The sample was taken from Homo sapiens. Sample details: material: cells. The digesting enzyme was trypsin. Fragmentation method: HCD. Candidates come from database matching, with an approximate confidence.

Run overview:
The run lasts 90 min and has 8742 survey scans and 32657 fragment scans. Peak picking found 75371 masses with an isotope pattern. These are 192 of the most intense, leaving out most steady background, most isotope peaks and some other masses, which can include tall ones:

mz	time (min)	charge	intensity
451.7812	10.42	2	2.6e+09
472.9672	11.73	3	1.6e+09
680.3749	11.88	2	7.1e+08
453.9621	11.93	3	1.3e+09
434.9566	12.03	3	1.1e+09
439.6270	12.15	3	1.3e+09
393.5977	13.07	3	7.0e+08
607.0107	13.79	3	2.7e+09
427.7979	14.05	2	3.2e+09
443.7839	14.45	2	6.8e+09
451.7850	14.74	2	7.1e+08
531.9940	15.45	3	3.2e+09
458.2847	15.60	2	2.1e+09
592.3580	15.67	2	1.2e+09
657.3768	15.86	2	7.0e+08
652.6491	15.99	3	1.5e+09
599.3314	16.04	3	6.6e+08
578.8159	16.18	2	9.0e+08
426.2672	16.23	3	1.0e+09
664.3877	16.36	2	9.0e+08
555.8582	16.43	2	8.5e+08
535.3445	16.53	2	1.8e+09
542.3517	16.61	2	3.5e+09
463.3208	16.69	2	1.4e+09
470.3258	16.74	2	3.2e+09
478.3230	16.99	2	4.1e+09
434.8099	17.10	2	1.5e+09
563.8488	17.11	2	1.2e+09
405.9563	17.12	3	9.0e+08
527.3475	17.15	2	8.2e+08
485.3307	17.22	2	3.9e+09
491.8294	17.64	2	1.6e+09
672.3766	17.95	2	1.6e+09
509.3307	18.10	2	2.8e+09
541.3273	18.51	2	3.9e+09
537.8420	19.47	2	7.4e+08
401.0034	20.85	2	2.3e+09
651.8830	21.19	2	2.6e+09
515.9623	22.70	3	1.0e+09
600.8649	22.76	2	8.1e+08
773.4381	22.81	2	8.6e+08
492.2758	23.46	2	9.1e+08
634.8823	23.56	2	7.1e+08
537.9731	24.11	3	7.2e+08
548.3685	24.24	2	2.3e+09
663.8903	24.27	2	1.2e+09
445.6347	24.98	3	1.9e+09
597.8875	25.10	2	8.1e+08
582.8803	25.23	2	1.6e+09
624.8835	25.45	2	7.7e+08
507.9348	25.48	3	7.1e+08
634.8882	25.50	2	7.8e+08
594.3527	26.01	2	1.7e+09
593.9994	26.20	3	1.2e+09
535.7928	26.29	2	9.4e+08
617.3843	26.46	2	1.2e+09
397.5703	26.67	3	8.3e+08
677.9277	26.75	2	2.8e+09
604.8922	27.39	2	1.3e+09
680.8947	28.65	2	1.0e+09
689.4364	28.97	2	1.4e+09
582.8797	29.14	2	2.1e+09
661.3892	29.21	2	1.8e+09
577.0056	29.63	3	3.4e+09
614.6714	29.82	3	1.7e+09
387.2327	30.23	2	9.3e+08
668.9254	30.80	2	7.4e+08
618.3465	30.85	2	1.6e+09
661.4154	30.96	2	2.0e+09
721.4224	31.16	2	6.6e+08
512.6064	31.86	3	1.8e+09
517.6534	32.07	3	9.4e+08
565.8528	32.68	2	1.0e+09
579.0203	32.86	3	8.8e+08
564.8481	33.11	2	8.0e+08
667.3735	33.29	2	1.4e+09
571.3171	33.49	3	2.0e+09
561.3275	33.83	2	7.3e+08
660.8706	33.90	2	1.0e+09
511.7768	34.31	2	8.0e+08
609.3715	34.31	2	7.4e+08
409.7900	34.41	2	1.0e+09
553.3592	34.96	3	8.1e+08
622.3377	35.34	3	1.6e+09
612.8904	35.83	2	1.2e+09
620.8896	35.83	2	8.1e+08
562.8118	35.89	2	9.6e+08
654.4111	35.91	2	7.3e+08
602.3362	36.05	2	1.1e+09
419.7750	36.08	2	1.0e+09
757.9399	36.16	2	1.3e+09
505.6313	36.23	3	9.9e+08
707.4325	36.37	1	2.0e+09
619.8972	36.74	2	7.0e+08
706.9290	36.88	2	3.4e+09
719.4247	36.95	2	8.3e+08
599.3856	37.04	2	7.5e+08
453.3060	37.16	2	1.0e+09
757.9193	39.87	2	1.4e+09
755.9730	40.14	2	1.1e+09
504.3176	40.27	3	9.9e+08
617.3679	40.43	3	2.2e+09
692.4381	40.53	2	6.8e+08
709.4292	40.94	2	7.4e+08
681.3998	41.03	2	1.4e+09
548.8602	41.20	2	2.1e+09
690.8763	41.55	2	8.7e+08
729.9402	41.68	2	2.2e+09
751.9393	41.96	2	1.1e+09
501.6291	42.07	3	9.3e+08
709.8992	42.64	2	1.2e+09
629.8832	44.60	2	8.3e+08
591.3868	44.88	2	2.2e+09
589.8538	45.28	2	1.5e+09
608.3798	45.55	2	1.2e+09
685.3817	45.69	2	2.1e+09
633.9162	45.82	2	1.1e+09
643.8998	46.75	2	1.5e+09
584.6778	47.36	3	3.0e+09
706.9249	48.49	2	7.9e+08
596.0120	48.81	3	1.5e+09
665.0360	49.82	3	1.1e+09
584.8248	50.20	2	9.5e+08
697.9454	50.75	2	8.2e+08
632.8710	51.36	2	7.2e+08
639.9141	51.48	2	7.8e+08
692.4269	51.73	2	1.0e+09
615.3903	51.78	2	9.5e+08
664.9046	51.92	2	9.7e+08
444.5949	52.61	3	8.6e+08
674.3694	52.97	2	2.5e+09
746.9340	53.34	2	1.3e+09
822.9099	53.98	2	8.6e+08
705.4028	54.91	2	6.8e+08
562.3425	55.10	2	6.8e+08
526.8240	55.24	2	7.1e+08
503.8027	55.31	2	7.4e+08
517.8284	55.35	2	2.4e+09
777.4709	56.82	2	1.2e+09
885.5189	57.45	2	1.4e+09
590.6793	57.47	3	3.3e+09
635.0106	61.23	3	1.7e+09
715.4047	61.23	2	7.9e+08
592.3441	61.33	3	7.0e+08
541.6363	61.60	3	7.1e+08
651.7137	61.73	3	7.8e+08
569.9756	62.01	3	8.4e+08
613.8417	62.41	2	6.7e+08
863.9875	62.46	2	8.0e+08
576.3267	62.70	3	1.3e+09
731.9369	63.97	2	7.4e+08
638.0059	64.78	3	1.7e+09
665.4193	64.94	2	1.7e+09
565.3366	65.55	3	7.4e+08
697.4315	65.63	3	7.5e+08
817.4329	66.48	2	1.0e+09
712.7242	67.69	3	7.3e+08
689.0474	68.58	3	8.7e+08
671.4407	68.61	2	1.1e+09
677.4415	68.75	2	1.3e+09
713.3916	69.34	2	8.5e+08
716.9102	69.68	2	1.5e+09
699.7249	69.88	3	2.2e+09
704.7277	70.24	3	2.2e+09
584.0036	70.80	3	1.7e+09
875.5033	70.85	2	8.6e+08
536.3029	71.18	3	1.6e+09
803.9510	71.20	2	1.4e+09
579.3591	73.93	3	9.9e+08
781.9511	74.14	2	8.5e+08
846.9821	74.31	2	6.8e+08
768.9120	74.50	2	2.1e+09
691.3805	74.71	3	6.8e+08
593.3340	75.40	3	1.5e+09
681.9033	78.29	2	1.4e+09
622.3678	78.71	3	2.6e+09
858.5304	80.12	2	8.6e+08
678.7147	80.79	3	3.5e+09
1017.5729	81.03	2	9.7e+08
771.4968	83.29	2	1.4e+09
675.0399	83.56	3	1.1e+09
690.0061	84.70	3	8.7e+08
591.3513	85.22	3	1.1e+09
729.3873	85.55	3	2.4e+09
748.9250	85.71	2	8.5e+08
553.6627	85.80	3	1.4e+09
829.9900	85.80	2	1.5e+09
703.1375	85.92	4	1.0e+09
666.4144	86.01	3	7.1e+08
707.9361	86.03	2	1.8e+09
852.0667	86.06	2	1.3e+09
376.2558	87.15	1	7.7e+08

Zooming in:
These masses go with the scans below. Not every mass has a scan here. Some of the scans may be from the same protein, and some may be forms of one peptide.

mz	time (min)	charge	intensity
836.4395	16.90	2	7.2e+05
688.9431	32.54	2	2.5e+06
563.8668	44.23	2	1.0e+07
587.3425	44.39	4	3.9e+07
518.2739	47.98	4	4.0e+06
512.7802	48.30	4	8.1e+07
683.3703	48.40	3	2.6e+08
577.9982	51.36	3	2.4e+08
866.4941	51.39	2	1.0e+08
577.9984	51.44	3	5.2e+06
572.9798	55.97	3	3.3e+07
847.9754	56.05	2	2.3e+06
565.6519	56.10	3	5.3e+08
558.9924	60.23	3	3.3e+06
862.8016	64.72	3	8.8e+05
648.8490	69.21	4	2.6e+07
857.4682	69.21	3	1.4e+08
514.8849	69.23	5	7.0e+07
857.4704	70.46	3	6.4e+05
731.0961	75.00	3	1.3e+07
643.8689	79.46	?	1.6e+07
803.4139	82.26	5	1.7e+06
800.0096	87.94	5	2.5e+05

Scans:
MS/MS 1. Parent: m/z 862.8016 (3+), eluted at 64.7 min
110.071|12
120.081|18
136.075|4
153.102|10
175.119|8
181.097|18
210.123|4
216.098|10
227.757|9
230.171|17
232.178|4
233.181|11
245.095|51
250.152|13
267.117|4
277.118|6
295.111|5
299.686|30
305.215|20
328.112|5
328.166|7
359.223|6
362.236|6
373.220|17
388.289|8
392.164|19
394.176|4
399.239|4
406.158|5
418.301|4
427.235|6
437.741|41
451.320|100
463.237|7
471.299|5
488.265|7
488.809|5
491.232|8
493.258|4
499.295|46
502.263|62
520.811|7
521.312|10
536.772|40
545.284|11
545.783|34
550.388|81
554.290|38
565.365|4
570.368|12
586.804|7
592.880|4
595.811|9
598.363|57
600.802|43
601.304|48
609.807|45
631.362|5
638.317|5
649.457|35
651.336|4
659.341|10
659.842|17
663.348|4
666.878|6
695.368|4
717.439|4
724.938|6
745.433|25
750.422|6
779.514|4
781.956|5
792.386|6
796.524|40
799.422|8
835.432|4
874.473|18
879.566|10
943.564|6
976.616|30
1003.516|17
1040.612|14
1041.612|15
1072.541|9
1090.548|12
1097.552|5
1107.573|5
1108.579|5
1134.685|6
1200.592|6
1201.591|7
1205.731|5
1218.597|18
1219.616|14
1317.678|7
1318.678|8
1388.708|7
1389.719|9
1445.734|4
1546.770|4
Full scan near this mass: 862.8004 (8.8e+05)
What each peak is:
| m/z | ion |
|---|---|
| 451.320 | y1 +K[TMTpro] |
| 550.388 | y2 +V |
| 649.457 | y3 +V |
| 796.524 | y4 +F |
| 943.564 | y5 +M[Oxidation] |
| 1040.612 | y6 +P |
| 520.811 | y6++ |
| 362.236 | b1 +[TMTpro]-G |
| 499.295 | b2 +H |
| 250.152 | b2++ |
| 598.363 | b3 +V |
| 299.686 | b3++ |
| 745.433 | b4 +F |
| 373.220 | b4++ |
| 874.473 | b5 +E |
| 437.741 | b5++ |
| 1003.516 | b6 +E |
| 502.263 | b6++ |
| 1090.548 | b7 +S |
| 545.783 | b7++ |
| 1218.597 | b8 +Q |
| 609.807 | b8++ |
| 1317.678 | b9 +V |
| 659.341 | b9++ |
| 1388.708 | b10 +A |
| 1445.734 | b11 +G |
| 1546.770 | b12 +T |
| 879.566 | y5-CH4SO |
| 976.616 | y6-CH4SO |
| 488.809 | y6-CH4SO++ |
| 1134.685 | y8-CH4SO |
| 493.258 | b6-H2O++ |
| 1072.541 | b7-H2O |
| 536.772 | b7-H2O++ |
| 1200.592 | b8-H2O |
| 1201.591 | b8-NH3 |
| 600.802 | b8-H2O++ |
| 471.299 | a2 |
| 570.368 | a3 |
| 717.439 | a4 |
| 216.098 | int(SQ) |
| 245.095 | int(PM[Oxidation]) |
| 267.117 | int(M[Oxidation]F-CO) |
| 277.118 | int(FE) |
| 295.111 | int(M[Oxidation]F) |
| 392.164 | int(PM[Oxidation]F) |
| 394.176 | int(M[Oxidation]FV) |
| 406.158 | int(FEE) |
| 491.232 | int(PM[Oxidation]FV) |
| 110.071 | imm(H) |
| 120.081 | imm(F) |
| 305.215 | whole tag |
| 601.304 | b8-H2O++ M+1 |
| 1041.612 | y6 M+1 |
| 1318.678 | b9 M+1 |
| 1389.719 | b10 M+1 |
Possible peptides:
1. [TMTpro]-GHVFEESQVAGTPM[Oxidation]FVVK[TMTpro], almost certain, 99%
Source protein: Elongation factor 2 (EEF2, P13639)

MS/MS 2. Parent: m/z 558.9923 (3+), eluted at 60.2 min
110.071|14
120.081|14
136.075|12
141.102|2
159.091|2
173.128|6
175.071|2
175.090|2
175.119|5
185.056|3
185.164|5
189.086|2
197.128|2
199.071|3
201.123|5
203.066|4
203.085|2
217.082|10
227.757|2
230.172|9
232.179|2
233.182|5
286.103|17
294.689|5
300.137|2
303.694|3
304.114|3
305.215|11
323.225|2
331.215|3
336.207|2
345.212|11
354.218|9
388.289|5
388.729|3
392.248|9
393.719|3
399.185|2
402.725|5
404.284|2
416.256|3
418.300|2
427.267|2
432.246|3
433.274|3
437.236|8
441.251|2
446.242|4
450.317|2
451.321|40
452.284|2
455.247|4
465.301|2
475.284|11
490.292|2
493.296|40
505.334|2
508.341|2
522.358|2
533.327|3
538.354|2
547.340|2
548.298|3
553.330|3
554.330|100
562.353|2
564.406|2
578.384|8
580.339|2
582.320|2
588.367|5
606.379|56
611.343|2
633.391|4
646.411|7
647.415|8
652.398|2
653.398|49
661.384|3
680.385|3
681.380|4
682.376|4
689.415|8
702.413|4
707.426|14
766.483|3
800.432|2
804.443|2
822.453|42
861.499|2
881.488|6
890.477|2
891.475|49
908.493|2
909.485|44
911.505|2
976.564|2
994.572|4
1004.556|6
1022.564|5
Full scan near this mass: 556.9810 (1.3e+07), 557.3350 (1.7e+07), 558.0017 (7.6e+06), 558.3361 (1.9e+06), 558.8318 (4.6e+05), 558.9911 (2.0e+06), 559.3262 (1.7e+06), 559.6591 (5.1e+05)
What each peak is:
| m/z | ion |
|---|---|
| 451.321 | y1 +K[TMTpro] |
| 554.330 | y2 +C |
| 653.398 | y3 +V |
| 766.483 | y4 +L |
| 392.248 | b1 +[TMTpro]-S |
| 493.296 | b2 +T |
| 606.379 | b3 +L |
| 707.426 | b4 +T |
| 822.453 | b5 +D |
| 909.485 | b6 +S |
| 1022.564 | b7 +L |
| 475.284 | b2-H2O |
| 588.367 | b3-H2O |
| 689.415 | b4-H2O |
| 804.443 | b5-H2O |
| 891.475 | b6-H2O |
| 1004.556 | b7-H2O |
| 465.301 | a2 |
| 578.384 | a3 |
| 881.488 | a6 |
| 994.572 | a7 |
| 173.128 | int(SL-CO) |
| 175.071 | int(DS-CO) |
| 175.090 | int(VC-CO) |
| 185.056 | int(DS-H2O) |
| 189.086 | int(TD-CO) |
| 199.071 | int(TD-H2O) |
| 201.123 | int(SL) |
| 203.066 | int(DS) |
| 203.085 | int(VC) |
| 217.082 | int(TD) |
| 286.103 | int(TDS-H2O) |
| 304.114 | int(TDS) |
| 305.215 | whole tag |
Possible peptides:
1. [TMTpro]-STLTDSLVCK[TMTpro], almost certain, 99%
Source protein: Elongation factor 2 (EEF2, P13639)

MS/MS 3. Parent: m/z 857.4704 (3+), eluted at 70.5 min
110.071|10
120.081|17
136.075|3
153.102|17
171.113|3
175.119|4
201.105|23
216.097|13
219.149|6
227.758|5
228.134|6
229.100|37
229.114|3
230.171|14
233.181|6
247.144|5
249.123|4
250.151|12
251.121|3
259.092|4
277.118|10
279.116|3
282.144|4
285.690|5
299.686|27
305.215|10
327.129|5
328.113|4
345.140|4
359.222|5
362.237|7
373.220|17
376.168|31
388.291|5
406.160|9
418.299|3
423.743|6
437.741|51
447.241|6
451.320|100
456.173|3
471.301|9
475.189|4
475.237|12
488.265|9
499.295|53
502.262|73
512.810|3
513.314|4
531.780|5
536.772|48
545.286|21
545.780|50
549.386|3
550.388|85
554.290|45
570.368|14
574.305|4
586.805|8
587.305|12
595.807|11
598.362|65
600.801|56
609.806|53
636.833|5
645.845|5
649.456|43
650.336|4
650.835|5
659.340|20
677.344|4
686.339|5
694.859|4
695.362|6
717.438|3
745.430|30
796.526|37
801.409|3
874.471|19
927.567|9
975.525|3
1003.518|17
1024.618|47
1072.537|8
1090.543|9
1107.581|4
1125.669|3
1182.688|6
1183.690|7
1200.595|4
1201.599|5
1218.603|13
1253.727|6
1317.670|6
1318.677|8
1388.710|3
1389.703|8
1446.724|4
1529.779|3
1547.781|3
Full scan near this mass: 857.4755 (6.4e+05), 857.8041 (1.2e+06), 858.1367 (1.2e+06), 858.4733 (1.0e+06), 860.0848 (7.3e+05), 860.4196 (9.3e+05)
Relative to scan 1, the neutral mass is about 15.99 Da lighter. The peaks in common include scan 1's b8++, b9, b9++, b10, y1, y2, y3 and y4. Moved by the same mass, divided by the ion's charge: scan 1's y5 to 927.567, y6 to 1024.618, y6++ to 512.810.
What each peak is:
| m/z | ion |
|---|---|
| 451.320 | y1 +K[TMTpro] |
| 550.388 | y2 +V |
| 649.456 | y3 +V |
| 796.526 | y4 +F |
| 927.567 | y5 +M |
| 1024.618 | y6 +P |
| 512.810 | y6++ |
| 1125.669 | y7 +T |
| 1182.688 | y8 +G |
| 1253.727 | y9 +A |
| 362.237 | b1 +[TMTpro]-G |
| 499.295 | b2 +H |
| 250.151 | b2++ |
| 598.362 | b3 +V |
| 299.686 | b3++ |
| 745.430 | b4 +F |
| 373.220 | b4++ |
| 874.471 | b5 +E |
| 437.741 | b5++ |
| 1003.518 | b6 +E |
| 502.262 | b6++ |
| 1090.543 | b7 +S |
| 545.780 | b7++ |
| 1218.603 | b8 +Q |
| 609.806 | b8++ |
| 1317.670 | b9 +V |
| 659.340 | b9++ |
| 1388.710 | b10 +A |
| 694.859 | b10++ |
| 1072.537 | b7-H2O |
| 536.772 | b7-H2O++ |
| 1200.595 | b8-H2O |
| 600.801 | b8-H2O++ |
| 650.336 | b9-H2O++ |
| 650.835 | b9-NH3++ |
| 471.301 | a2 |
| 570.368 | a3 |
| 717.438 | a4 |
| 975.525 | a6 |
| 171.113 | int(VA) |
| 201.105 | int(PM-CO) |
| 216.097 | int(SQ) |
| 219.149 | int(VF-CO) |
| 228.134 | int(QV) |
| 229.100 | int(PM) |
| 247.144 | int(VF) |
| 249.123 | int(FE-CO) |
| 251.121 | int(MF-CO) |
| 259.092 | int(EE) |
| 277.118 | int(FE) |
| 279.116 | int(MF) |
| 327.129 | int(ESQ-H2O) |
| 345.140 | int(ESQ) |
| 376.168 | int(PMF) |
| 406.160 | int(FEE) |
| 475.237 | int(PMFV) |
| 574.305 | int(PMFVV) |
| 110.071 | imm(H) |
| 120.081 | imm(F) |
| 305.215 | whole tag |
| 513.314 | y6++ M+1 |
| 695.362 | b10++ M+1 |
| 1183.690 | y8 M+1 |
| 1201.599 | b8-H2O M+1 |
| 1318.677 | b9 M+1 |
Possible peptides:
1. [TMTpro]-GHVFEESQVAGTPMFVVK[TMTpro], almost certain, 99%
Source protein: Elongation factor 2 (EEF2, P13639)

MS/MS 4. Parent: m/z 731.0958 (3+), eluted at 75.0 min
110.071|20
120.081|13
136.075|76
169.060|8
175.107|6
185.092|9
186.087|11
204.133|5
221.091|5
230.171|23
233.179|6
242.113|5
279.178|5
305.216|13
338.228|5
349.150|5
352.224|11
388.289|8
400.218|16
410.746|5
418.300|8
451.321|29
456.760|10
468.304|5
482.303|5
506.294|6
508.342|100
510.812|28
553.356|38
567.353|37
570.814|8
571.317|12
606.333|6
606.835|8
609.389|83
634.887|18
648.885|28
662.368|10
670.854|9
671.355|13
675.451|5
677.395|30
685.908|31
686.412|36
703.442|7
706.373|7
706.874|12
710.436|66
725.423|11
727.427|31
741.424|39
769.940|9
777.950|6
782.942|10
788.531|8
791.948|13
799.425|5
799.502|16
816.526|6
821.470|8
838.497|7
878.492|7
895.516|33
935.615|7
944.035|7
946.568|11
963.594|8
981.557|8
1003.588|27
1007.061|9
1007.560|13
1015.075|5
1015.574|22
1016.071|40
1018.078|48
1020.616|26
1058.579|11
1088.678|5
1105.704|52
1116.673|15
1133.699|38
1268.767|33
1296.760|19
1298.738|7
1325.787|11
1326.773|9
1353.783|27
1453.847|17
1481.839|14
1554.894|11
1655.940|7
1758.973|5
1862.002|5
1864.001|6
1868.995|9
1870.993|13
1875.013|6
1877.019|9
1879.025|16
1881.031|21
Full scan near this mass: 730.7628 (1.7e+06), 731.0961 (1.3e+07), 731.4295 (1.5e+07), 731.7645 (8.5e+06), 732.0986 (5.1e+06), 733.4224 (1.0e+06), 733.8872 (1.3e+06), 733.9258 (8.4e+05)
What each peak is:
| m/z | ion |
|---|---|
| 451.321 | y1 +K[TMTpro] |
| 508.342 | y2 +G |
| 609.389 | y3 +T |
| 710.436 | y4 +T |
| 838.497 | y5 +Q |
| 895.516 | y6 +G |
| 1058.579 | y7 +Y |
| 418.300 | b1 +[TMTpro]-L |
| 703.442 | b3 +RE |
| 352.224 | b3++ |
| 816.526 | b4 +I |
| 963.594 | b5 +F |
| 482.303 | b5++ |
| 1020.616 | b6 +G |
| 510.812 | b6++ |
| 1133.699 | b7 +L |
| 567.353 | b7++ |
| 1296.760 | b8 +Y |
| 648.885 | b8++ |
| 1353.783 | b9 +G |
| 677.395 | b9++ |
| 1481.839 | b10 +Q |
| 741.424 | b10++ |
| 791.948 | b11++ +T |
| 821.470 | y5-NH3 |
| 410.746 | y5-H2O++ |
| 878.492 | y6-NH3 |
| 606.333 | y9-NH3++ |
| 686.412 | b3-NH3 |
| 799.502 | b4-NH3 |
| 946.568 | b5-NH3 |
| 1003.588 | b6-NH3 |
| 1116.673 | b7-NH3 |
| 782.942 | b11-H2O++ |
| 675.451 | a3 |
| 788.531 | a4 |
| 1105.704 | a7 |
| 1268.767 | a8 |
| 1325.787 | a9 |
| 1453.847 | a10 |
| 725.423 | precursor-NH3+++ |
| 186.087 | int(GQ) |
| 221.091 | int(YG) |
| 349.150 | int(YGQ) |
| 120.081 | imm(F) |
| 136.075 | imm(Y) |
| 305.216 | whole tag |
| 606.835 | y9-NH3++ M+1 |
Possible peptides:
1. [TMTpro]-LREIFGLYGQTTGK[TMTpro], almost certain, 99%
Source protein: Small COPII coat GTPase SAR1A (SAR1A, Q9NR31)

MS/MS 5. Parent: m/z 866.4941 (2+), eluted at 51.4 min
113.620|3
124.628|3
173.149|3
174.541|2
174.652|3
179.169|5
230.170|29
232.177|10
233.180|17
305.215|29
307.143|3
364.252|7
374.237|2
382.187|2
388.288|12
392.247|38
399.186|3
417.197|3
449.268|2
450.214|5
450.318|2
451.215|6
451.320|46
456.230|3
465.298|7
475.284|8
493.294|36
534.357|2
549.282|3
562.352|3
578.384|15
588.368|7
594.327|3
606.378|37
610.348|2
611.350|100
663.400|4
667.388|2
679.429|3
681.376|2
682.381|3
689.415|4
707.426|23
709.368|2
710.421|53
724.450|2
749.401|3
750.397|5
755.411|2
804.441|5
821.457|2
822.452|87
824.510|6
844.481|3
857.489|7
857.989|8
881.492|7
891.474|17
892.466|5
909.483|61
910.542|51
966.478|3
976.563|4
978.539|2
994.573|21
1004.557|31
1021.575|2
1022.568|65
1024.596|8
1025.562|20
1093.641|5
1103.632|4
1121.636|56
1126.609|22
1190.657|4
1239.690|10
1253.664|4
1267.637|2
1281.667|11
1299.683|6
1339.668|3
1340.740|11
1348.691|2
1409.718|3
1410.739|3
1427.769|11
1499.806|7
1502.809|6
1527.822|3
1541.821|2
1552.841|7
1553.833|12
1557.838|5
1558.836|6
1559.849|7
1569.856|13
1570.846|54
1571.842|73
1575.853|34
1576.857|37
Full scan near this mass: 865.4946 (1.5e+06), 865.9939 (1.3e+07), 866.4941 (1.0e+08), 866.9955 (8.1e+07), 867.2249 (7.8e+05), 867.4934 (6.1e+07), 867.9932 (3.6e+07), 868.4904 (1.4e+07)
Compared with scan 2, the neutral mass is about 57.02 Da heavier. Recurring here: that scan's b1, b2, b3, b4, b5, b6, b7 and y1. Moved by the same mass: that scan's y2 to 611.350, y3 to 710.421.
What each peak is:
| m/z | ion |
|---|---|
| 451.320 | y1 +K[TMTpro] |
| 611.350 | y2 +C[Carbamidomethyl] |
| 710.421 | y3 +V |
| 910.542 | y5 +SL |
| 1025.562 | y6 +D |
| 1126.609 | y7 +T |
| 1239.690 | y8 +L |
| 1340.740 | y9 +T |
| 392.247 | b1 +[TMTpro]-S |
| 493.294 | b2 +T |
| 606.378 | b3 +L |
| 707.426 | b4 +T |
| 822.452 | b5 +D |
| 909.483 | b6 +S |
| 1022.568 | b7 +L |
| 1121.636 | b8 +V |
| 1281.667 | b9 +C[Carbamidomethyl] |
| 594.327 | y2-NH3 |
| 475.284 | b2-H2O |
| 588.368 | b3-H2O |
| 689.415 | b4-H2O |
| 804.441 | b5-H2O |
| 891.474 | b6-H2O |
| 1004.557 | b7-H2O |
| 1103.632 | b8-H2O |
| 364.252 | a1 |
| 465.298 | a2 |
| 578.384 | a3 |
| 679.429 | a4 |
| 881.492 | a6 |
| 994.573 | a7 |
| 1093.641 | a8 |
| 1253.664 | a9 |
| 857.489 | precursor-H2O++ |
| 417.197 | int(LTDS) |
| 305.215 | whole tag |
| 857.989 | precursor-H2O++ M+1 |
Possible peptides:
1. [TMTpro]-STLTDSLVC[Carbamidomethyl]K[TMTpro], almost certain, 99%
Source protein: Elongation factor 2 (EEF2, P13639)

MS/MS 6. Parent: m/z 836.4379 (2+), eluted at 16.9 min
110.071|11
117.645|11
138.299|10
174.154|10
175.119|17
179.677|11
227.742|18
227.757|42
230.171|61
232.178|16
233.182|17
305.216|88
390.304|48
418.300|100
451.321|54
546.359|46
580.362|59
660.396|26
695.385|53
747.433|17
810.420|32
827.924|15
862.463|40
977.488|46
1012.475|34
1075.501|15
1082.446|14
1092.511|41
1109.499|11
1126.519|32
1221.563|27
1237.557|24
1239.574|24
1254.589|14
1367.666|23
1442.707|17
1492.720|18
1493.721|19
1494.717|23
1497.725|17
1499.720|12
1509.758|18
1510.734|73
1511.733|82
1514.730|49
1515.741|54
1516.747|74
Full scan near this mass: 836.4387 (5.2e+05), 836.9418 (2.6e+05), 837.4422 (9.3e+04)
What each peak is:
| m/z | ion |
|---|---|
| 451.321 | y1 +K[TMTpro] |
| 580.362 | y2 +E |
| 695.385 | y3 +D |
| 810.420 | y4 +D |
| 1012.475 | y6 +SD |
| 1126.519 | y7 +N |
| 1254.589 | y8 +Q |
| 418.300 | b1 +[TMTpro]-L |
| 546.359 | b2 +Q |
| 660.396 | b3 +N |
| 747.433 | b4 +S |
| 862.463 | b5 +D |
| 977.488 | b6 +D |
| 1092.511 | b7 +D |
| 1221.563 | b8 +E |
| 1109.499 | y7-NH3 |
| 1237.557 | y8-NH3 |
| 1075.501 | b7-NH3 |
| 390.304 | a1 |
| 827.924 | precursor-NH3++ |
| 305.216 | whole tag |
Possible peptides:
1. [TMTpro]-LQNSDDDEK[TMTpro], almost certain, 99%
Source protein: RNA polymerase-associated protein LEO1 (LEO1, Q8WVC0)

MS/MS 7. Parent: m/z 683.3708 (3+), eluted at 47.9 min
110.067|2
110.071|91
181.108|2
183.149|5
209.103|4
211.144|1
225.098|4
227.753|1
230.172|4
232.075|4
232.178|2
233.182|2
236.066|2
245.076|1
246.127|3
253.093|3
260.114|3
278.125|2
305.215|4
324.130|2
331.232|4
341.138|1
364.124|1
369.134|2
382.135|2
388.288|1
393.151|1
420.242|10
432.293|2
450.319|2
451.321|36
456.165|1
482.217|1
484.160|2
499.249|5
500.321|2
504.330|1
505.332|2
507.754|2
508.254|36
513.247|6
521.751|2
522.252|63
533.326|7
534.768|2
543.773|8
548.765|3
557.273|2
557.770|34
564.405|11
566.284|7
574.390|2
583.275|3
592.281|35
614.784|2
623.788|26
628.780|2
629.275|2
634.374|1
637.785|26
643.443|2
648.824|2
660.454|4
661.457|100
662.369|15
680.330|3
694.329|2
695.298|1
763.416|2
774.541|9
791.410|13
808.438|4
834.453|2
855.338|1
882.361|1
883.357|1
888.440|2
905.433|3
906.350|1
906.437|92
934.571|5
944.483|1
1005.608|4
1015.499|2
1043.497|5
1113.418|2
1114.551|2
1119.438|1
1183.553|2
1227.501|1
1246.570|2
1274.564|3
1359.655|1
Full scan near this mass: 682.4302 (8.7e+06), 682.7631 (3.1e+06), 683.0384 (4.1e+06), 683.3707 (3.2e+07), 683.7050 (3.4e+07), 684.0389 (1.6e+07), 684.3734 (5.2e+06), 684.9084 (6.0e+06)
What each peak is:
| m/z | ion |
|---|---|
| 451.321 | y1 +K[TMTpro] |
| 564.405 | y2 +I |
| 661.457 | y3 +P |
| 331.232 | y3++ |
| 774.541 | y4 +I |
| 934.571 | y5 +C[Carbamidomethyl] |
| 1005.608 | y6 +A |
| 420.242 | b1 +[TMTpro]-D |
| 533.326 | b2 +L |
| 662.369 | b3 +E |
| 791.410 | b4 +E |
| 906.437 | b5 +D |
| 1043.497 | b6 +H |
| 522.252 | b6++ |
| 557.770 | b7++ +A |
| 1274.564 | b8 +C[Carbamidomethyl] |
| 637.785 | b8++ |
| 694.329 | b9++ +I |
| 643.443 | y3-H2O |
| 513.247 | b6-H2O++ |
| 548.765 | b7-H2O++ |
| 628.780 | b8-H2O++ |
| 505.332 | a2 |
| 634.374 | a3 |
| 763.416 | a4 |
| 1015.499 | a6 |
| 1246.570 | a8 |
| 181.108 | int(HA-CO) |
| 183.149 | int(IP-CO) |
| 209.103 | int(HA) |
| 211.144 | int(IP) |
| 225.098 | int(DH-CO) |
| 232.075 | int(AC[Carbamidomethyl]) |
| 245.076 | int(ED) |
| 253.093 | int(DH) |
| 324.130 | int(DHA) |
| 364.124 | int(EDH-H2O) |
| 369.134 | int(HAC[Carbamidomethyl]) |
| 382.135 | int(EDH) |
| 482.217 | int(HAC[Carbamidomethyl]I) |
| 484.160 | int(DHAC[Carbamidomethyl]) |
| 110.071 | imm(H) |
| 305.215 | whole tag |
Possible peptides:
1. [TMTpro]-DLEEDHAC[Carbamidomethyl]IPIK[TMTpro], almost certain, 99%
Source protein: Elongation factor 2 (EEF2, P13639)

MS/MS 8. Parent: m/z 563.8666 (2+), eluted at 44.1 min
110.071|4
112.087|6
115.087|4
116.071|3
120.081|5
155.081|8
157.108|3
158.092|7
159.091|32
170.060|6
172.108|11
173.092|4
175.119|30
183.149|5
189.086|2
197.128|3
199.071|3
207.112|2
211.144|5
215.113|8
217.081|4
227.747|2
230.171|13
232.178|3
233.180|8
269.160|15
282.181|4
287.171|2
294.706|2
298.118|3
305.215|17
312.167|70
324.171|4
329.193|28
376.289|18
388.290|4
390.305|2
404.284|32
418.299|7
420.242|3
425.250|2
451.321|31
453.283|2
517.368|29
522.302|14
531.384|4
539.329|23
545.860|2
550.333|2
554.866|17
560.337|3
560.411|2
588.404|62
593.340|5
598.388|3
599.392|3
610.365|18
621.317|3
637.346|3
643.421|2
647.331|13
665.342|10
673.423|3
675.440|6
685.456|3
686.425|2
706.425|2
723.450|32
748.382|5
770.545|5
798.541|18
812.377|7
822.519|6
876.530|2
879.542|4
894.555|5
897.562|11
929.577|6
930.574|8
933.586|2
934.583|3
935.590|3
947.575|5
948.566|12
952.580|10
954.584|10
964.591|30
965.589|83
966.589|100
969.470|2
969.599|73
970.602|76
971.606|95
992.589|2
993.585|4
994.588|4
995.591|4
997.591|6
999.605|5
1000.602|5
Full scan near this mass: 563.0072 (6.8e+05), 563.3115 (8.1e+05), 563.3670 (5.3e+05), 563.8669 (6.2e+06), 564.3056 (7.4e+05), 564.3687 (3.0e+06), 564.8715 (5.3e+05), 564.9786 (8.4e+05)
What each peak is:
| m/z | ion |
|---|---|
| 175.119 | y1 +R |
| 329.193 | y3 +PG |
| 539.329 | y5 +PL |
| 610.365 | y6 +A |
| 723.450 | y7 +L |
| 404.284 | b1 +[TMTpro]-V |
| 517.368 | b2 +L |
| 588.404 | b3 +A |
| 685.456 | b4 +P |
| 798.541 | b5 +L |
| 157.108 | y1-H2O |
| 158.092 | y1-NH3 |
| 215.113 | y2-NH3 |
| 312.167 | y3-NH3 |
| 425.250 | y4-NH3 |
| 522.302 | y5-NH3 |
| 593.340 | y6-NH3 |
| 706.425 | y7-NH3 |
| 376.289 | a1 |
| 560.411 | a3 |
| 770.545 | a5 |
| 554.866 | precursor-H2O++ |
| 282.181 | int(LAP) |
| 112.087 | imm(R-NH3) |
| 305.215 | whole tag |
Possible peptides:
1. [TMTpro]-VLAPLPGR, almost certain, 99%
Source protein: Ribose-5-phosphate isomerase (RPIA, P49247)

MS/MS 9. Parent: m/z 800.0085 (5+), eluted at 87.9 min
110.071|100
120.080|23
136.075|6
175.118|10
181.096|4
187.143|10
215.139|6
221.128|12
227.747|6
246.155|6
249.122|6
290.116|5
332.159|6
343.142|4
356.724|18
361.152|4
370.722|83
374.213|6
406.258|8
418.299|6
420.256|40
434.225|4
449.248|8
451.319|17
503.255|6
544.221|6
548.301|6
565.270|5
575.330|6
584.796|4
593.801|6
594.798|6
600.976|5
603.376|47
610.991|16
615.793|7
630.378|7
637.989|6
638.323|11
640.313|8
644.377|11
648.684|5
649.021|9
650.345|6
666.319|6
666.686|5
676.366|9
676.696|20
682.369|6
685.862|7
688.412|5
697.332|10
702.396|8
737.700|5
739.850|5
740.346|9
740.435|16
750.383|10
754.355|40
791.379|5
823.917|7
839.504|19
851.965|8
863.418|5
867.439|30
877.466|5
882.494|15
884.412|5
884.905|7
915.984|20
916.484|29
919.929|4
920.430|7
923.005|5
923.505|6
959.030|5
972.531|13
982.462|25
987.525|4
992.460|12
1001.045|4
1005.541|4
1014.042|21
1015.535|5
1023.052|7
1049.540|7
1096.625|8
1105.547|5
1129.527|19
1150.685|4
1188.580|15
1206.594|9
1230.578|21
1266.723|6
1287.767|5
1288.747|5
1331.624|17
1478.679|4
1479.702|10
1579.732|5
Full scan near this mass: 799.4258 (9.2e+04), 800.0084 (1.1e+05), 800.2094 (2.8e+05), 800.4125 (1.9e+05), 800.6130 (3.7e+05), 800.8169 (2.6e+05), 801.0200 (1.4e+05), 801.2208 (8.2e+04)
What each peak is:
| m/z | ion |
|---|---|
| 175.118 | y1 +R |
| 246.155 | y2 +A |
| 374.213 | y3 +Q |
| 503.255 | y4 +E |
| 640.313 | y5 +H |
| 697.332 | y6 +G |
| 754.355 | y7 +G |
| 867.439 | y8 +L |
| 434.225 | y8++ |
| 982.462 | y9 +D |
| 1129.527 | y10 +F |
| 565.270 | y10++ |
| 1230.578 | y11 +T |
| 615.793 | y11++ |
| 1331.624 | y12 +T |
| 666.319 | y12++ |
| 1478.679 | y13 +F |
| 739.850 | y13++ |
| 1579.732 | y14 +T |
| 884.412 | y16++ +GM |
| 919.929 | y17++ +A |
| 418.299 | b1 +[TMTpro]-L |
| 603.376 | b3 +GQ |
| 740.435 | b4 +H |
| 370.722 | b4++ |
| 839.504 | b5 +V |
| 420.256 | b5++ |
| 1150.685 | b8 +PTL |
| 644.377 | b9++ +H |
| 915.984 | b14++ |
| 610.991 | b14+++ |
| 972.531 | b15++ +L |
| 648.684 | b15+++ |
| 1023.052 | b16++ +T |
| 682.369 | b16+++ |
| 1014.042 | b16-H2O++ |
| 187.143 | int(TL-CO) |
| 215.139 | int(TL) |
| 221.128 | int(TF-CO) |
| 249.122 | int(TF) |
| 290.116 | int(GMT) |
| 361.152 | int(AGMT) |
| 449.248 | int(PTLH) |
| 544.221 | int(PTSEE) |
| 110.071 | imm(H) |
| 120.080 | imm(F) |
| 649.021 | b15+++ M+1 |
| 740.346 | y13++ M+1 |
| 916.484 | b14++ M+1 |
| 920.430 | y17++ M+1 |
Possible peptides:
1. [TMTpro]-LGQHVPTLHPTSEELTIAGMTFTTFDLGGHEQAR, almost certain, 99%
Source protein: Small COPII coat GTPase SAR1A (SAR1A, Q9NR31)

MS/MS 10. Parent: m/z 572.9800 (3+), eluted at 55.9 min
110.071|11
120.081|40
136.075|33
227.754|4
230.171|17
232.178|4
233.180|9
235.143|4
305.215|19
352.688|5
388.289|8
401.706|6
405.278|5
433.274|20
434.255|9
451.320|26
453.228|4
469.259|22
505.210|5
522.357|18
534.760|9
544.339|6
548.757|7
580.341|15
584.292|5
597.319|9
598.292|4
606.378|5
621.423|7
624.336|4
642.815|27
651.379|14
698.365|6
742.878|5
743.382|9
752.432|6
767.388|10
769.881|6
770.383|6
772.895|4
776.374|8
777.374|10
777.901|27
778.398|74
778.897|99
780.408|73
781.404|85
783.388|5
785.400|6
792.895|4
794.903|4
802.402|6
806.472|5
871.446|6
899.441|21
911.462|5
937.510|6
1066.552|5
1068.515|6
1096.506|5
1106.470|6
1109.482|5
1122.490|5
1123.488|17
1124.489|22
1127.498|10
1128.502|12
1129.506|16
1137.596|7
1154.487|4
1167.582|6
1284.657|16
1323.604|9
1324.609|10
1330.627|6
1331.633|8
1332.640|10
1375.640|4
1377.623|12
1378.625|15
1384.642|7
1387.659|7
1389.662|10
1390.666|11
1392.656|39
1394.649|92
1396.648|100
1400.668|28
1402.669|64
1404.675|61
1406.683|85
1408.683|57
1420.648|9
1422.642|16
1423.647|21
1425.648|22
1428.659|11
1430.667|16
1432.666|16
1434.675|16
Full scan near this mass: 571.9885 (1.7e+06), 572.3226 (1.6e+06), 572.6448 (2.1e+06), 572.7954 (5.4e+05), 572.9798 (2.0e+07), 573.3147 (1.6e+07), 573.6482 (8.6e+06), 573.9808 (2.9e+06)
What each peak is: no assignments
Possible peptides: unidentified

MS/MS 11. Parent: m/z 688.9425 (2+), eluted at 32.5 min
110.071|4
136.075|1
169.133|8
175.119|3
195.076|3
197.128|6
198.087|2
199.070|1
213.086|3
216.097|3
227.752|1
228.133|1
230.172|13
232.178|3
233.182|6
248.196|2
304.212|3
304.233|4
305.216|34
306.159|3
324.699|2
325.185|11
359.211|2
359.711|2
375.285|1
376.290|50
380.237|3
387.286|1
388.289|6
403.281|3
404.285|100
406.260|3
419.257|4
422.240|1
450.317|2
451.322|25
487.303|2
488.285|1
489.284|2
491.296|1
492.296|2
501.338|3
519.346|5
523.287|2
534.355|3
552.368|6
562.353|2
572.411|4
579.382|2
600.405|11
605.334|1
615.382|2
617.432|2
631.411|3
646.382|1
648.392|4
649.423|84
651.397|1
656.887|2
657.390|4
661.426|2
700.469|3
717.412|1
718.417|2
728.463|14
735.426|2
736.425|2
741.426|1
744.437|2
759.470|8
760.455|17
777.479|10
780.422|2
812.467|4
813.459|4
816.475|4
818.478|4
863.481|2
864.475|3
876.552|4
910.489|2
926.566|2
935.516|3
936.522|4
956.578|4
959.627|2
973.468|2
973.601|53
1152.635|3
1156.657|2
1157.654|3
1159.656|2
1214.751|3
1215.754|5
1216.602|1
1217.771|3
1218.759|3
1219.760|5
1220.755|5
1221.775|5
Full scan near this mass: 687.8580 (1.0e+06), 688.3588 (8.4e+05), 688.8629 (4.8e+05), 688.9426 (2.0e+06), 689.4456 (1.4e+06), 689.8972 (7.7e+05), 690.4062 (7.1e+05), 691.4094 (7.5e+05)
What each peak is:
| m/z | ion |
|---|---|
| 451.322 | y1 +K[TMTpro] |
| 552.368 | y2 +T |
| 649.423 | y3 +P |
| 777.479 | y4 +Q |
| 876.552 | y5 +V |
| 973.601 | y6 +P |
| 487.303 | y6++ |
| 404.285 | b1 +[TMTpro]-V |
| 501.338 | b2 +P |
| 600.405 | b3 +V |
| 728.463 | b4 +Q |
| 926.566 | b6 +PT |
| 534.355 | y2-H2O |
| 631.411 | y3-H2O |
| 759.470 | y4-H2O |
| 760.455 | y4-NH3 |
| 380.237 | y4-H2O++ |
| 956.578 | y6-NH3 |
| 376.290 | a1 |
| 572.411 | a3 |
| 700.469 | a4 |
| 169.133 | int(PV-CO) |
| 197.128 | int(PV) |
| 228.133 | int(VQ) |
| 325.185 | int(PVQ) |
| 422.240 | int(PVQP) |
| 523.287 | int(PVQPT) |
| 305.216 | whole tag |
Possible peptides:
1. [TMTpro]-VPVQPTK[TMTpro], almost certain, 99%
Source protein: G2/mitotic-specific cyclin-B2 (CCNB2, O95067)

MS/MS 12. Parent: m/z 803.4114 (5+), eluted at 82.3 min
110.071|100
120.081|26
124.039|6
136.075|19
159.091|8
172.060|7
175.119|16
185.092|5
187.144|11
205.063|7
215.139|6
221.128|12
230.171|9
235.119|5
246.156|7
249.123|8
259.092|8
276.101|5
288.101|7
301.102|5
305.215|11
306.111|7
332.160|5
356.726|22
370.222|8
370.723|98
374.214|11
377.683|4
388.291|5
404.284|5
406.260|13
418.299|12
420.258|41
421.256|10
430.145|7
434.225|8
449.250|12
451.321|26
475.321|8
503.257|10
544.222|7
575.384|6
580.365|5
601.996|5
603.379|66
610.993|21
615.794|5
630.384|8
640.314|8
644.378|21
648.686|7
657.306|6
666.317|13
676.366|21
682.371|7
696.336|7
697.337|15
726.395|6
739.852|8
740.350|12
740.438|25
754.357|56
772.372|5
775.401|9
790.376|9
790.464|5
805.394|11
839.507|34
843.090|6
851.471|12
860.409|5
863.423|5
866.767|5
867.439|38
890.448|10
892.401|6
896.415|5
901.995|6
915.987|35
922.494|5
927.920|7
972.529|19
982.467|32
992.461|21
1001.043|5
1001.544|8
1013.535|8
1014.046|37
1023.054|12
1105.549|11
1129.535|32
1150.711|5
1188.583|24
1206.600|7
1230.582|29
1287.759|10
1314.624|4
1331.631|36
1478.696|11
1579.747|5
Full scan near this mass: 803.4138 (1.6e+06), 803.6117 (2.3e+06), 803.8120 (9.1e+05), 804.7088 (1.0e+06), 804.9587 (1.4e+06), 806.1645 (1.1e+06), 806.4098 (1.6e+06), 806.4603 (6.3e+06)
What each peak is:
| m/z | ion |
|---|---|
| 175.119 | y1 +R |
| 246.156 | y2 +A |
| 374.214 | y3 +Q |
| 503.257 | y4 +E |
| 640.314 | y5 +H |
| 697.337 | y6 +G |
| 754.357 | y7 +G |
| 377.683 | y7++ |
| 867.439 | y8 +L |
| 434.225 | y8++ |
| 982.467 | y9 +D |
| 1129.535 | y10 +F |
| 1230.582 | y11 +T |
| 615.794 | y11++ |
| 1331.631 | y12 +T |
| 666.317 | y12++ |
| 1478.696 | y13 +F |
| 739.852 | y13++ |
| 1579.747 | y14 +T |
| 790.376 | y14++ |
| 892.401 | y16++ +GM[Oxidation] |
| 927.920 | y17++ +A |
| 1314.624 | y24++ |
| 418.299 | b1 +[TMTpro]-L |
| 475.321 | b2 +G |
| 603.379 | b3 +Q |
| 740.438 | b4 +H |
| 370.723 | b4++ |
| 839.507 | b5 +V |
| 420.258 | b5++ |
| 1287.759 | b9 |
| 644.378 | b9++ |
| 851.471 | b13++ |
| 915.987 | b14++ +E |
| 610.993 | b14+++ |
| 972.529 | b15++ +L |
| 648.686 | b15+++ |
| 1023.054 | b16++ +T |
| 682.371 | b16+++ |
| 657.306 | y12-H2O++ |
| 860.409 | y16-CH4SO++ |
| 1014.046 | b16-H2O++ |
| 575.384 | a3 |
| 187.144 | int(TL-CO) |
| 205.063 | int(GM[Oxidation]) |
| 215.139 | int(TL) |
| 221.128 | int(TF-CO) |
| 235.119 | int(HP) |
| 249.123 | int(TF) |
| 259.092 | int(EE) |
| 276.101 | int(AGM[Oxidation]) |
| 288.101 | int(GM[Oxidation]T-H2O) |
| 306.111 | int(GM[Oxidation]T) |
| 449.250 | int(PTLH) |
| 544.222 | int(PTSEE) |
| 110.071 | imm(H) |
| 120.081 | imm(F) |
| 305.215 | whole tag |
| 740.350 | y13++ M+1 |
Possible peptides:
1. [TMTpro]-LGQHVPTLHPTSEELTIAGM[Oxidation]TFTTFDLGGHEQAR as its M+1 isotope, almost certain, 99%
Source protein: Small COPII coat GTPase SAR1A (SAR1A, Q9NR31)

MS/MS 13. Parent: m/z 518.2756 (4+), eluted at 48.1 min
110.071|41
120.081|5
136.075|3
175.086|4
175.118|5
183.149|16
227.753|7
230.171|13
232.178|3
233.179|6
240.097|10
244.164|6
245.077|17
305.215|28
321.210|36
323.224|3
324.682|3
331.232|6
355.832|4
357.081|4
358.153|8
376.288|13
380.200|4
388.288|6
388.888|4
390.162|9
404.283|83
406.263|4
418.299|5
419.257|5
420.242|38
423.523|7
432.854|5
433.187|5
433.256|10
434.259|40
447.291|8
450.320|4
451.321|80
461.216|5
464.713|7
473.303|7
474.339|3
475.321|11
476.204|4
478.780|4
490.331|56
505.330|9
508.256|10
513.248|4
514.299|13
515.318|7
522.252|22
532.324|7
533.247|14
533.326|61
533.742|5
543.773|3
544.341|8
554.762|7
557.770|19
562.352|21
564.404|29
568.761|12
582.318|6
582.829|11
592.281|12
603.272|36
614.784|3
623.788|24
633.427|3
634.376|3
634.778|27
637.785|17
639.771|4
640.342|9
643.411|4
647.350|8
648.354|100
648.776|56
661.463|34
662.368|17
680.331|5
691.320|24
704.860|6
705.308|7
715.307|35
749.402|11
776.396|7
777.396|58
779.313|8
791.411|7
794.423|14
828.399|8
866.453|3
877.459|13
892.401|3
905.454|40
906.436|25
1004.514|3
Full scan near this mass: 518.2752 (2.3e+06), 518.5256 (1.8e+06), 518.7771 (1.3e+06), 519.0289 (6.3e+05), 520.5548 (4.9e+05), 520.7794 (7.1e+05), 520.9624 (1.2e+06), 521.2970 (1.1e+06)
What each peak is: no assignments
Possible peptides: unknown

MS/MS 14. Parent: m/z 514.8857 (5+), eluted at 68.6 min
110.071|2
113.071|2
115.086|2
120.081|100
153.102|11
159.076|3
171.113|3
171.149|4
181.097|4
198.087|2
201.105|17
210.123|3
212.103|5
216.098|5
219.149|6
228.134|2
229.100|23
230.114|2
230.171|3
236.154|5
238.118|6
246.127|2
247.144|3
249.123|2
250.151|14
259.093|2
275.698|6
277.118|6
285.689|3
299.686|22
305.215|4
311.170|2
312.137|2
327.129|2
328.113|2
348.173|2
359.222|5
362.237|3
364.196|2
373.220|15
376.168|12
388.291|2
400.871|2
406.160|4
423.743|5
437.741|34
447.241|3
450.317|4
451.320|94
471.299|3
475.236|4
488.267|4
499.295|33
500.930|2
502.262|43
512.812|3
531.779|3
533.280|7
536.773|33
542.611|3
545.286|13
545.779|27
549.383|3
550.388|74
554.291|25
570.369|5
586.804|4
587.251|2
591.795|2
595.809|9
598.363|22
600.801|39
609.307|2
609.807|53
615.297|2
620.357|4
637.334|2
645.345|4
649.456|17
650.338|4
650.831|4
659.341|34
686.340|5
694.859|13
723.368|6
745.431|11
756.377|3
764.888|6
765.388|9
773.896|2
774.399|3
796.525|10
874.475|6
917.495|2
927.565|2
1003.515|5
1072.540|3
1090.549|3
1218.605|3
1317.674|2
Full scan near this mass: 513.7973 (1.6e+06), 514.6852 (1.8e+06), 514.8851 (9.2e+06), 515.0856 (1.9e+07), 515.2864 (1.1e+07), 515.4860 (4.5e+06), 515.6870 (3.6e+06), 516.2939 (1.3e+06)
The same neutral mass as scan 3, at another charge, but 2 min earlier. Shared peaks include that scan's b9++, b10++, y1, y2, y3, y4, y5 and y6++.
What each peak is:
| m/z | ion |
|---|---|
| 451.320 | y1 +K[TMTpro] |
| 550.388 | y2 +V |
| 275.698 | y2++ |
| 649.456 | y3 +V |
| 796.525 | y4 +F |
| 927.565 | y5 +M |
| 512.812 | y6++ +P |
| 362.237 | b1 +[TMTpro]-G |
| 499.295 | b2 +H |
| 250.151 | b2++ |
| 598.363 | b3 +V |
| 299.686 | b3++ |
| 745.431 | b4 +F |
| 373.220 | b4++ |
| 874.475 | b5 +E |
| 437.741 | b5++ |
| 1003.515 | b6 +E |
| 502.262 | b6++ |
| 1090.549 | b7 +S |
| 545.779 | b7++ |
| 1218.605 | b8 +Q |
| 609.807 | b8++ |
| 1317.674 | b9 +V |
| 659.341 | b9++ |
| 694.859 | b10++ +A |
| 723.368 | b11++ +G |
| 773.896 | b12++ +T |
| 1072.540 | b7-H2O |
| 536.773 | b7-H2O++ |
| 600.801 | b8-H2O++ |
| 650.338 | b9-H2O++ |
| 650.831 | b9-NH3++ |
| 686.340 | b10-NH3++ |
| 764.888 | b12-H2O++ |
| 765.388 | b12-NH3++ |
| 471.299 | a2 |
| 570.369 | a3 |
| 159.076 | int(GT) |
| 171.113 | int(VA) |
| 198.087 | int(SQ-H2O) |
| 201.105 | int(PM-CO) |
| 212.103 | int(AGT-H2O) |
| 216.098 | int(SQ) |
| 219.149 | int(VF-CO) |
| 228.134 | int(QV) |
| 229.100 | int(PM) |
| 230.114 | int(AGT) |
| 247.144 | int(VF) |
| 249.123 | int(FE-CO) |
| 259.093 | int(EE) |
| 277.118 | int(FE) |
| 376.168 | int(PMF) |
| 406.160 | int(FEE) |
| 475.236 | int(PMFV) |
| 110.071 | imm(H) |
| 120.081 | imm(F) |
| 305.215 | whole tag |
| 774.399 | b12++ M+1 |
Possible peptides:
1. [TMTpro]-GHVFEESQVAGTPMFVVK[TMTpro], almost certain, 99%
Source protein: Elongation factor 2 (EEF2, P13639)

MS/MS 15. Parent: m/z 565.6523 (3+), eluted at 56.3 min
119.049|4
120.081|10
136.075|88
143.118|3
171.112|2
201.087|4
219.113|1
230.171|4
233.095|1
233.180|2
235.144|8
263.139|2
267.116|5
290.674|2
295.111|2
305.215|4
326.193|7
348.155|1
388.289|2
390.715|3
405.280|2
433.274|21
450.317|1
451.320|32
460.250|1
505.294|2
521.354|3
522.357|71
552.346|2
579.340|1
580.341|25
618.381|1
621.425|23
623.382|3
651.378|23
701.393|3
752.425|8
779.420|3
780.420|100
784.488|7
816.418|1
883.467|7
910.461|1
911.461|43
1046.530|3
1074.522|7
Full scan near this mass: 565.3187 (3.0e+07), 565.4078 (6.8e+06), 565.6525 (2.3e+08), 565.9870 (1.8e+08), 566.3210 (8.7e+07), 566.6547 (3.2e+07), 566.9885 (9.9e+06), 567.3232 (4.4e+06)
What each peak is:
| m/z | ion |
|---|---|
| 451.320 | y1 +K[TMTpro] |
| 522.357 | y2 +A |
| 621.425 | y3 +V |
| 784.488 | y4 +Y |
| 433.274 | b1 +[TMTpro]-Q |
| 580.341 | b2 +F |
| 651.378 | b3 +A |
| 780.420 | b4 +E |
| 911.461 | b5 +M |
| 1074.522 | b6 +Y |
| 405.280 | a1 |
| 552.346 | a2 |
| 623.382 | a3 |
| 752.425 | a4 |
| 883.467 | a5 |
| 1046.530 | a6 |
| 143.118 | int(VA-CO) |
| 171.112 | int(VA) |
| 201.087 | int(AE) |
| 219.113 | int(FA) |
| 235.144 | int(YV-CO) |
| 263.139 | int(YV) |
| 267.116 | int(MY-CO) |
| 295.111 | int(MY) |
| 348.155 | int(FAE) |
| 120.081 | imm(F) |
| 136.075 | imm(Y) |
| 305.215 | whole tag |
Possible peptides:
1. [TMTpro]-QFAEMYVAK[TMTpro], almost certain, 99%
Source protein: Elongation factor 2 (EEF2, P13639)

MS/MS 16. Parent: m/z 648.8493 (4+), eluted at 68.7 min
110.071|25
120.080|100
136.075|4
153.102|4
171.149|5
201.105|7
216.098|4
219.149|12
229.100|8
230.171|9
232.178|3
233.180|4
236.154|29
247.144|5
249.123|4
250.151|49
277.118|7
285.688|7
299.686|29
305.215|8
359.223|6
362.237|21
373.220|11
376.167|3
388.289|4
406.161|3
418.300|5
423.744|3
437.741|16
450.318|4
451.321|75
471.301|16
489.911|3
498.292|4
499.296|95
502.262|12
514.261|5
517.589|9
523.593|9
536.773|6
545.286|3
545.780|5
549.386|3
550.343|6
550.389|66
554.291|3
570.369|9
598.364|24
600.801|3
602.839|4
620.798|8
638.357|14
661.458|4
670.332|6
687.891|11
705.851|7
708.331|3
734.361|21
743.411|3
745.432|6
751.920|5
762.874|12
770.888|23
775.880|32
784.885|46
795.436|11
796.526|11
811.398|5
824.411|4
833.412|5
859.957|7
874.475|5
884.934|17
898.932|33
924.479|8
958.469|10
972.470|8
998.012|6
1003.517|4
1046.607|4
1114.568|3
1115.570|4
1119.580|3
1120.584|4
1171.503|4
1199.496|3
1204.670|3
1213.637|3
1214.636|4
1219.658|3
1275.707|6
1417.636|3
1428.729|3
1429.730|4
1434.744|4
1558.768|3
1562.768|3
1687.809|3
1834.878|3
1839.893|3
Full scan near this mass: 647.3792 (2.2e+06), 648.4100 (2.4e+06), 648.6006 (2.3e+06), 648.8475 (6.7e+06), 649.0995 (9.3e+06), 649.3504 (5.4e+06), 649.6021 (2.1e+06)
What each peak is: no assignments
Possible peptides: no reliable match

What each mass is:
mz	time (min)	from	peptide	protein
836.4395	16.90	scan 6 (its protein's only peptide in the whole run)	[TMTpro]-LQNSDDDEK[TMTpro]	LEO1 (rests on one peptide)
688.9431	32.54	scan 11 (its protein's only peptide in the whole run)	[TMTpro]-VPVQPTK[TMTpro]	CCNB2 (rests on one peptide)
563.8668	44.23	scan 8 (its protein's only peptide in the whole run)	[TMTpro]-VLAPLPGR	RPIA (rests on one peptide)
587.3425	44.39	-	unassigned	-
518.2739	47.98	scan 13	unassigned	-
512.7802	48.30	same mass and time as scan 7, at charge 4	[TMTpro]-DLEEDHAC[Carbamidomethyl]IPIK[TMTpro]	EEF2
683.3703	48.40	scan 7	[TMTpro]-DLEEDHAC[Carbamidomethyl]IPIK[TMTpro]	EEF2
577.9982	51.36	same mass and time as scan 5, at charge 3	[TMTpro]-STLTDSLVC[Carbamidomethyl]K[TMTpro]	EEF2
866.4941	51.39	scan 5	[TMTpro]-STLTDSLVC[Carbamidomethyl]K[TMTpro]	EEF2
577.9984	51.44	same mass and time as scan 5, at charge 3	[TMTpro]-STLTDSLVC[Carbamidomethyl]K[TMTpro]	EEF2
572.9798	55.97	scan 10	unassigned	-
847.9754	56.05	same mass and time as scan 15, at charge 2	[TMTpro]-QFAEMYVAK[TMTpro]	EEF2
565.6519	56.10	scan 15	[TMTpro]-QFAEMYVAK[TMTpro]	EEF2
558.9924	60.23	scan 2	[TMTpro]-STLTDSLVCK[TMTpro]	EEF2
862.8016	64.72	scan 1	[TMTpro]-GHVFEESQVAGTPM[Oxidation]FVVK[TMTpro]	EEF2
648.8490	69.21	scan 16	unassigned	-
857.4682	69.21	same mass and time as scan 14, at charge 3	[TMTpro]-GHVFEESQVAGTPMFVVK[TMTpro]	EEF2
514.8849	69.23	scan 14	[TMTpro]-GHVFEESQVAGTPMFVVK[TMTpro]	EEF2
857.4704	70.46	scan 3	[TMTpro]-GHVFEESQVAGTPMFVVK[TMTpro]	EEF2
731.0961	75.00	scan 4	[TMTpro]-LREIFGLYGQTTGK[TMTpro]	SAR1A
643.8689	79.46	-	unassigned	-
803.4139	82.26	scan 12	[TMTpro]-LGQHVPTLHPTSEELTIAGM[Oxidation]TFTTFDLGGHEQAR as its M+1 isotope	SAR1A
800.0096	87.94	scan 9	[TMTpro]-LGQHVPTLHPTSEELTIAGMTFTTFDLGGHEQAR	SAR1A

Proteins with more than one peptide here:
- Scans 1, 2, 3, 5, 7, 14 and 15: 4 peptides of Elongation factor 2 (EEF2, P13639). These scans cover residues 33-42, 227-235, 560-571 and 768-785 of its 858 residues.
- Scans 4, 9 and 12: 2 peptides of Small COPII coat GTPase SAR1A (SAR1A, Q9NR31). These scans cover residues 50-83 and 147-160 of its 198 residues.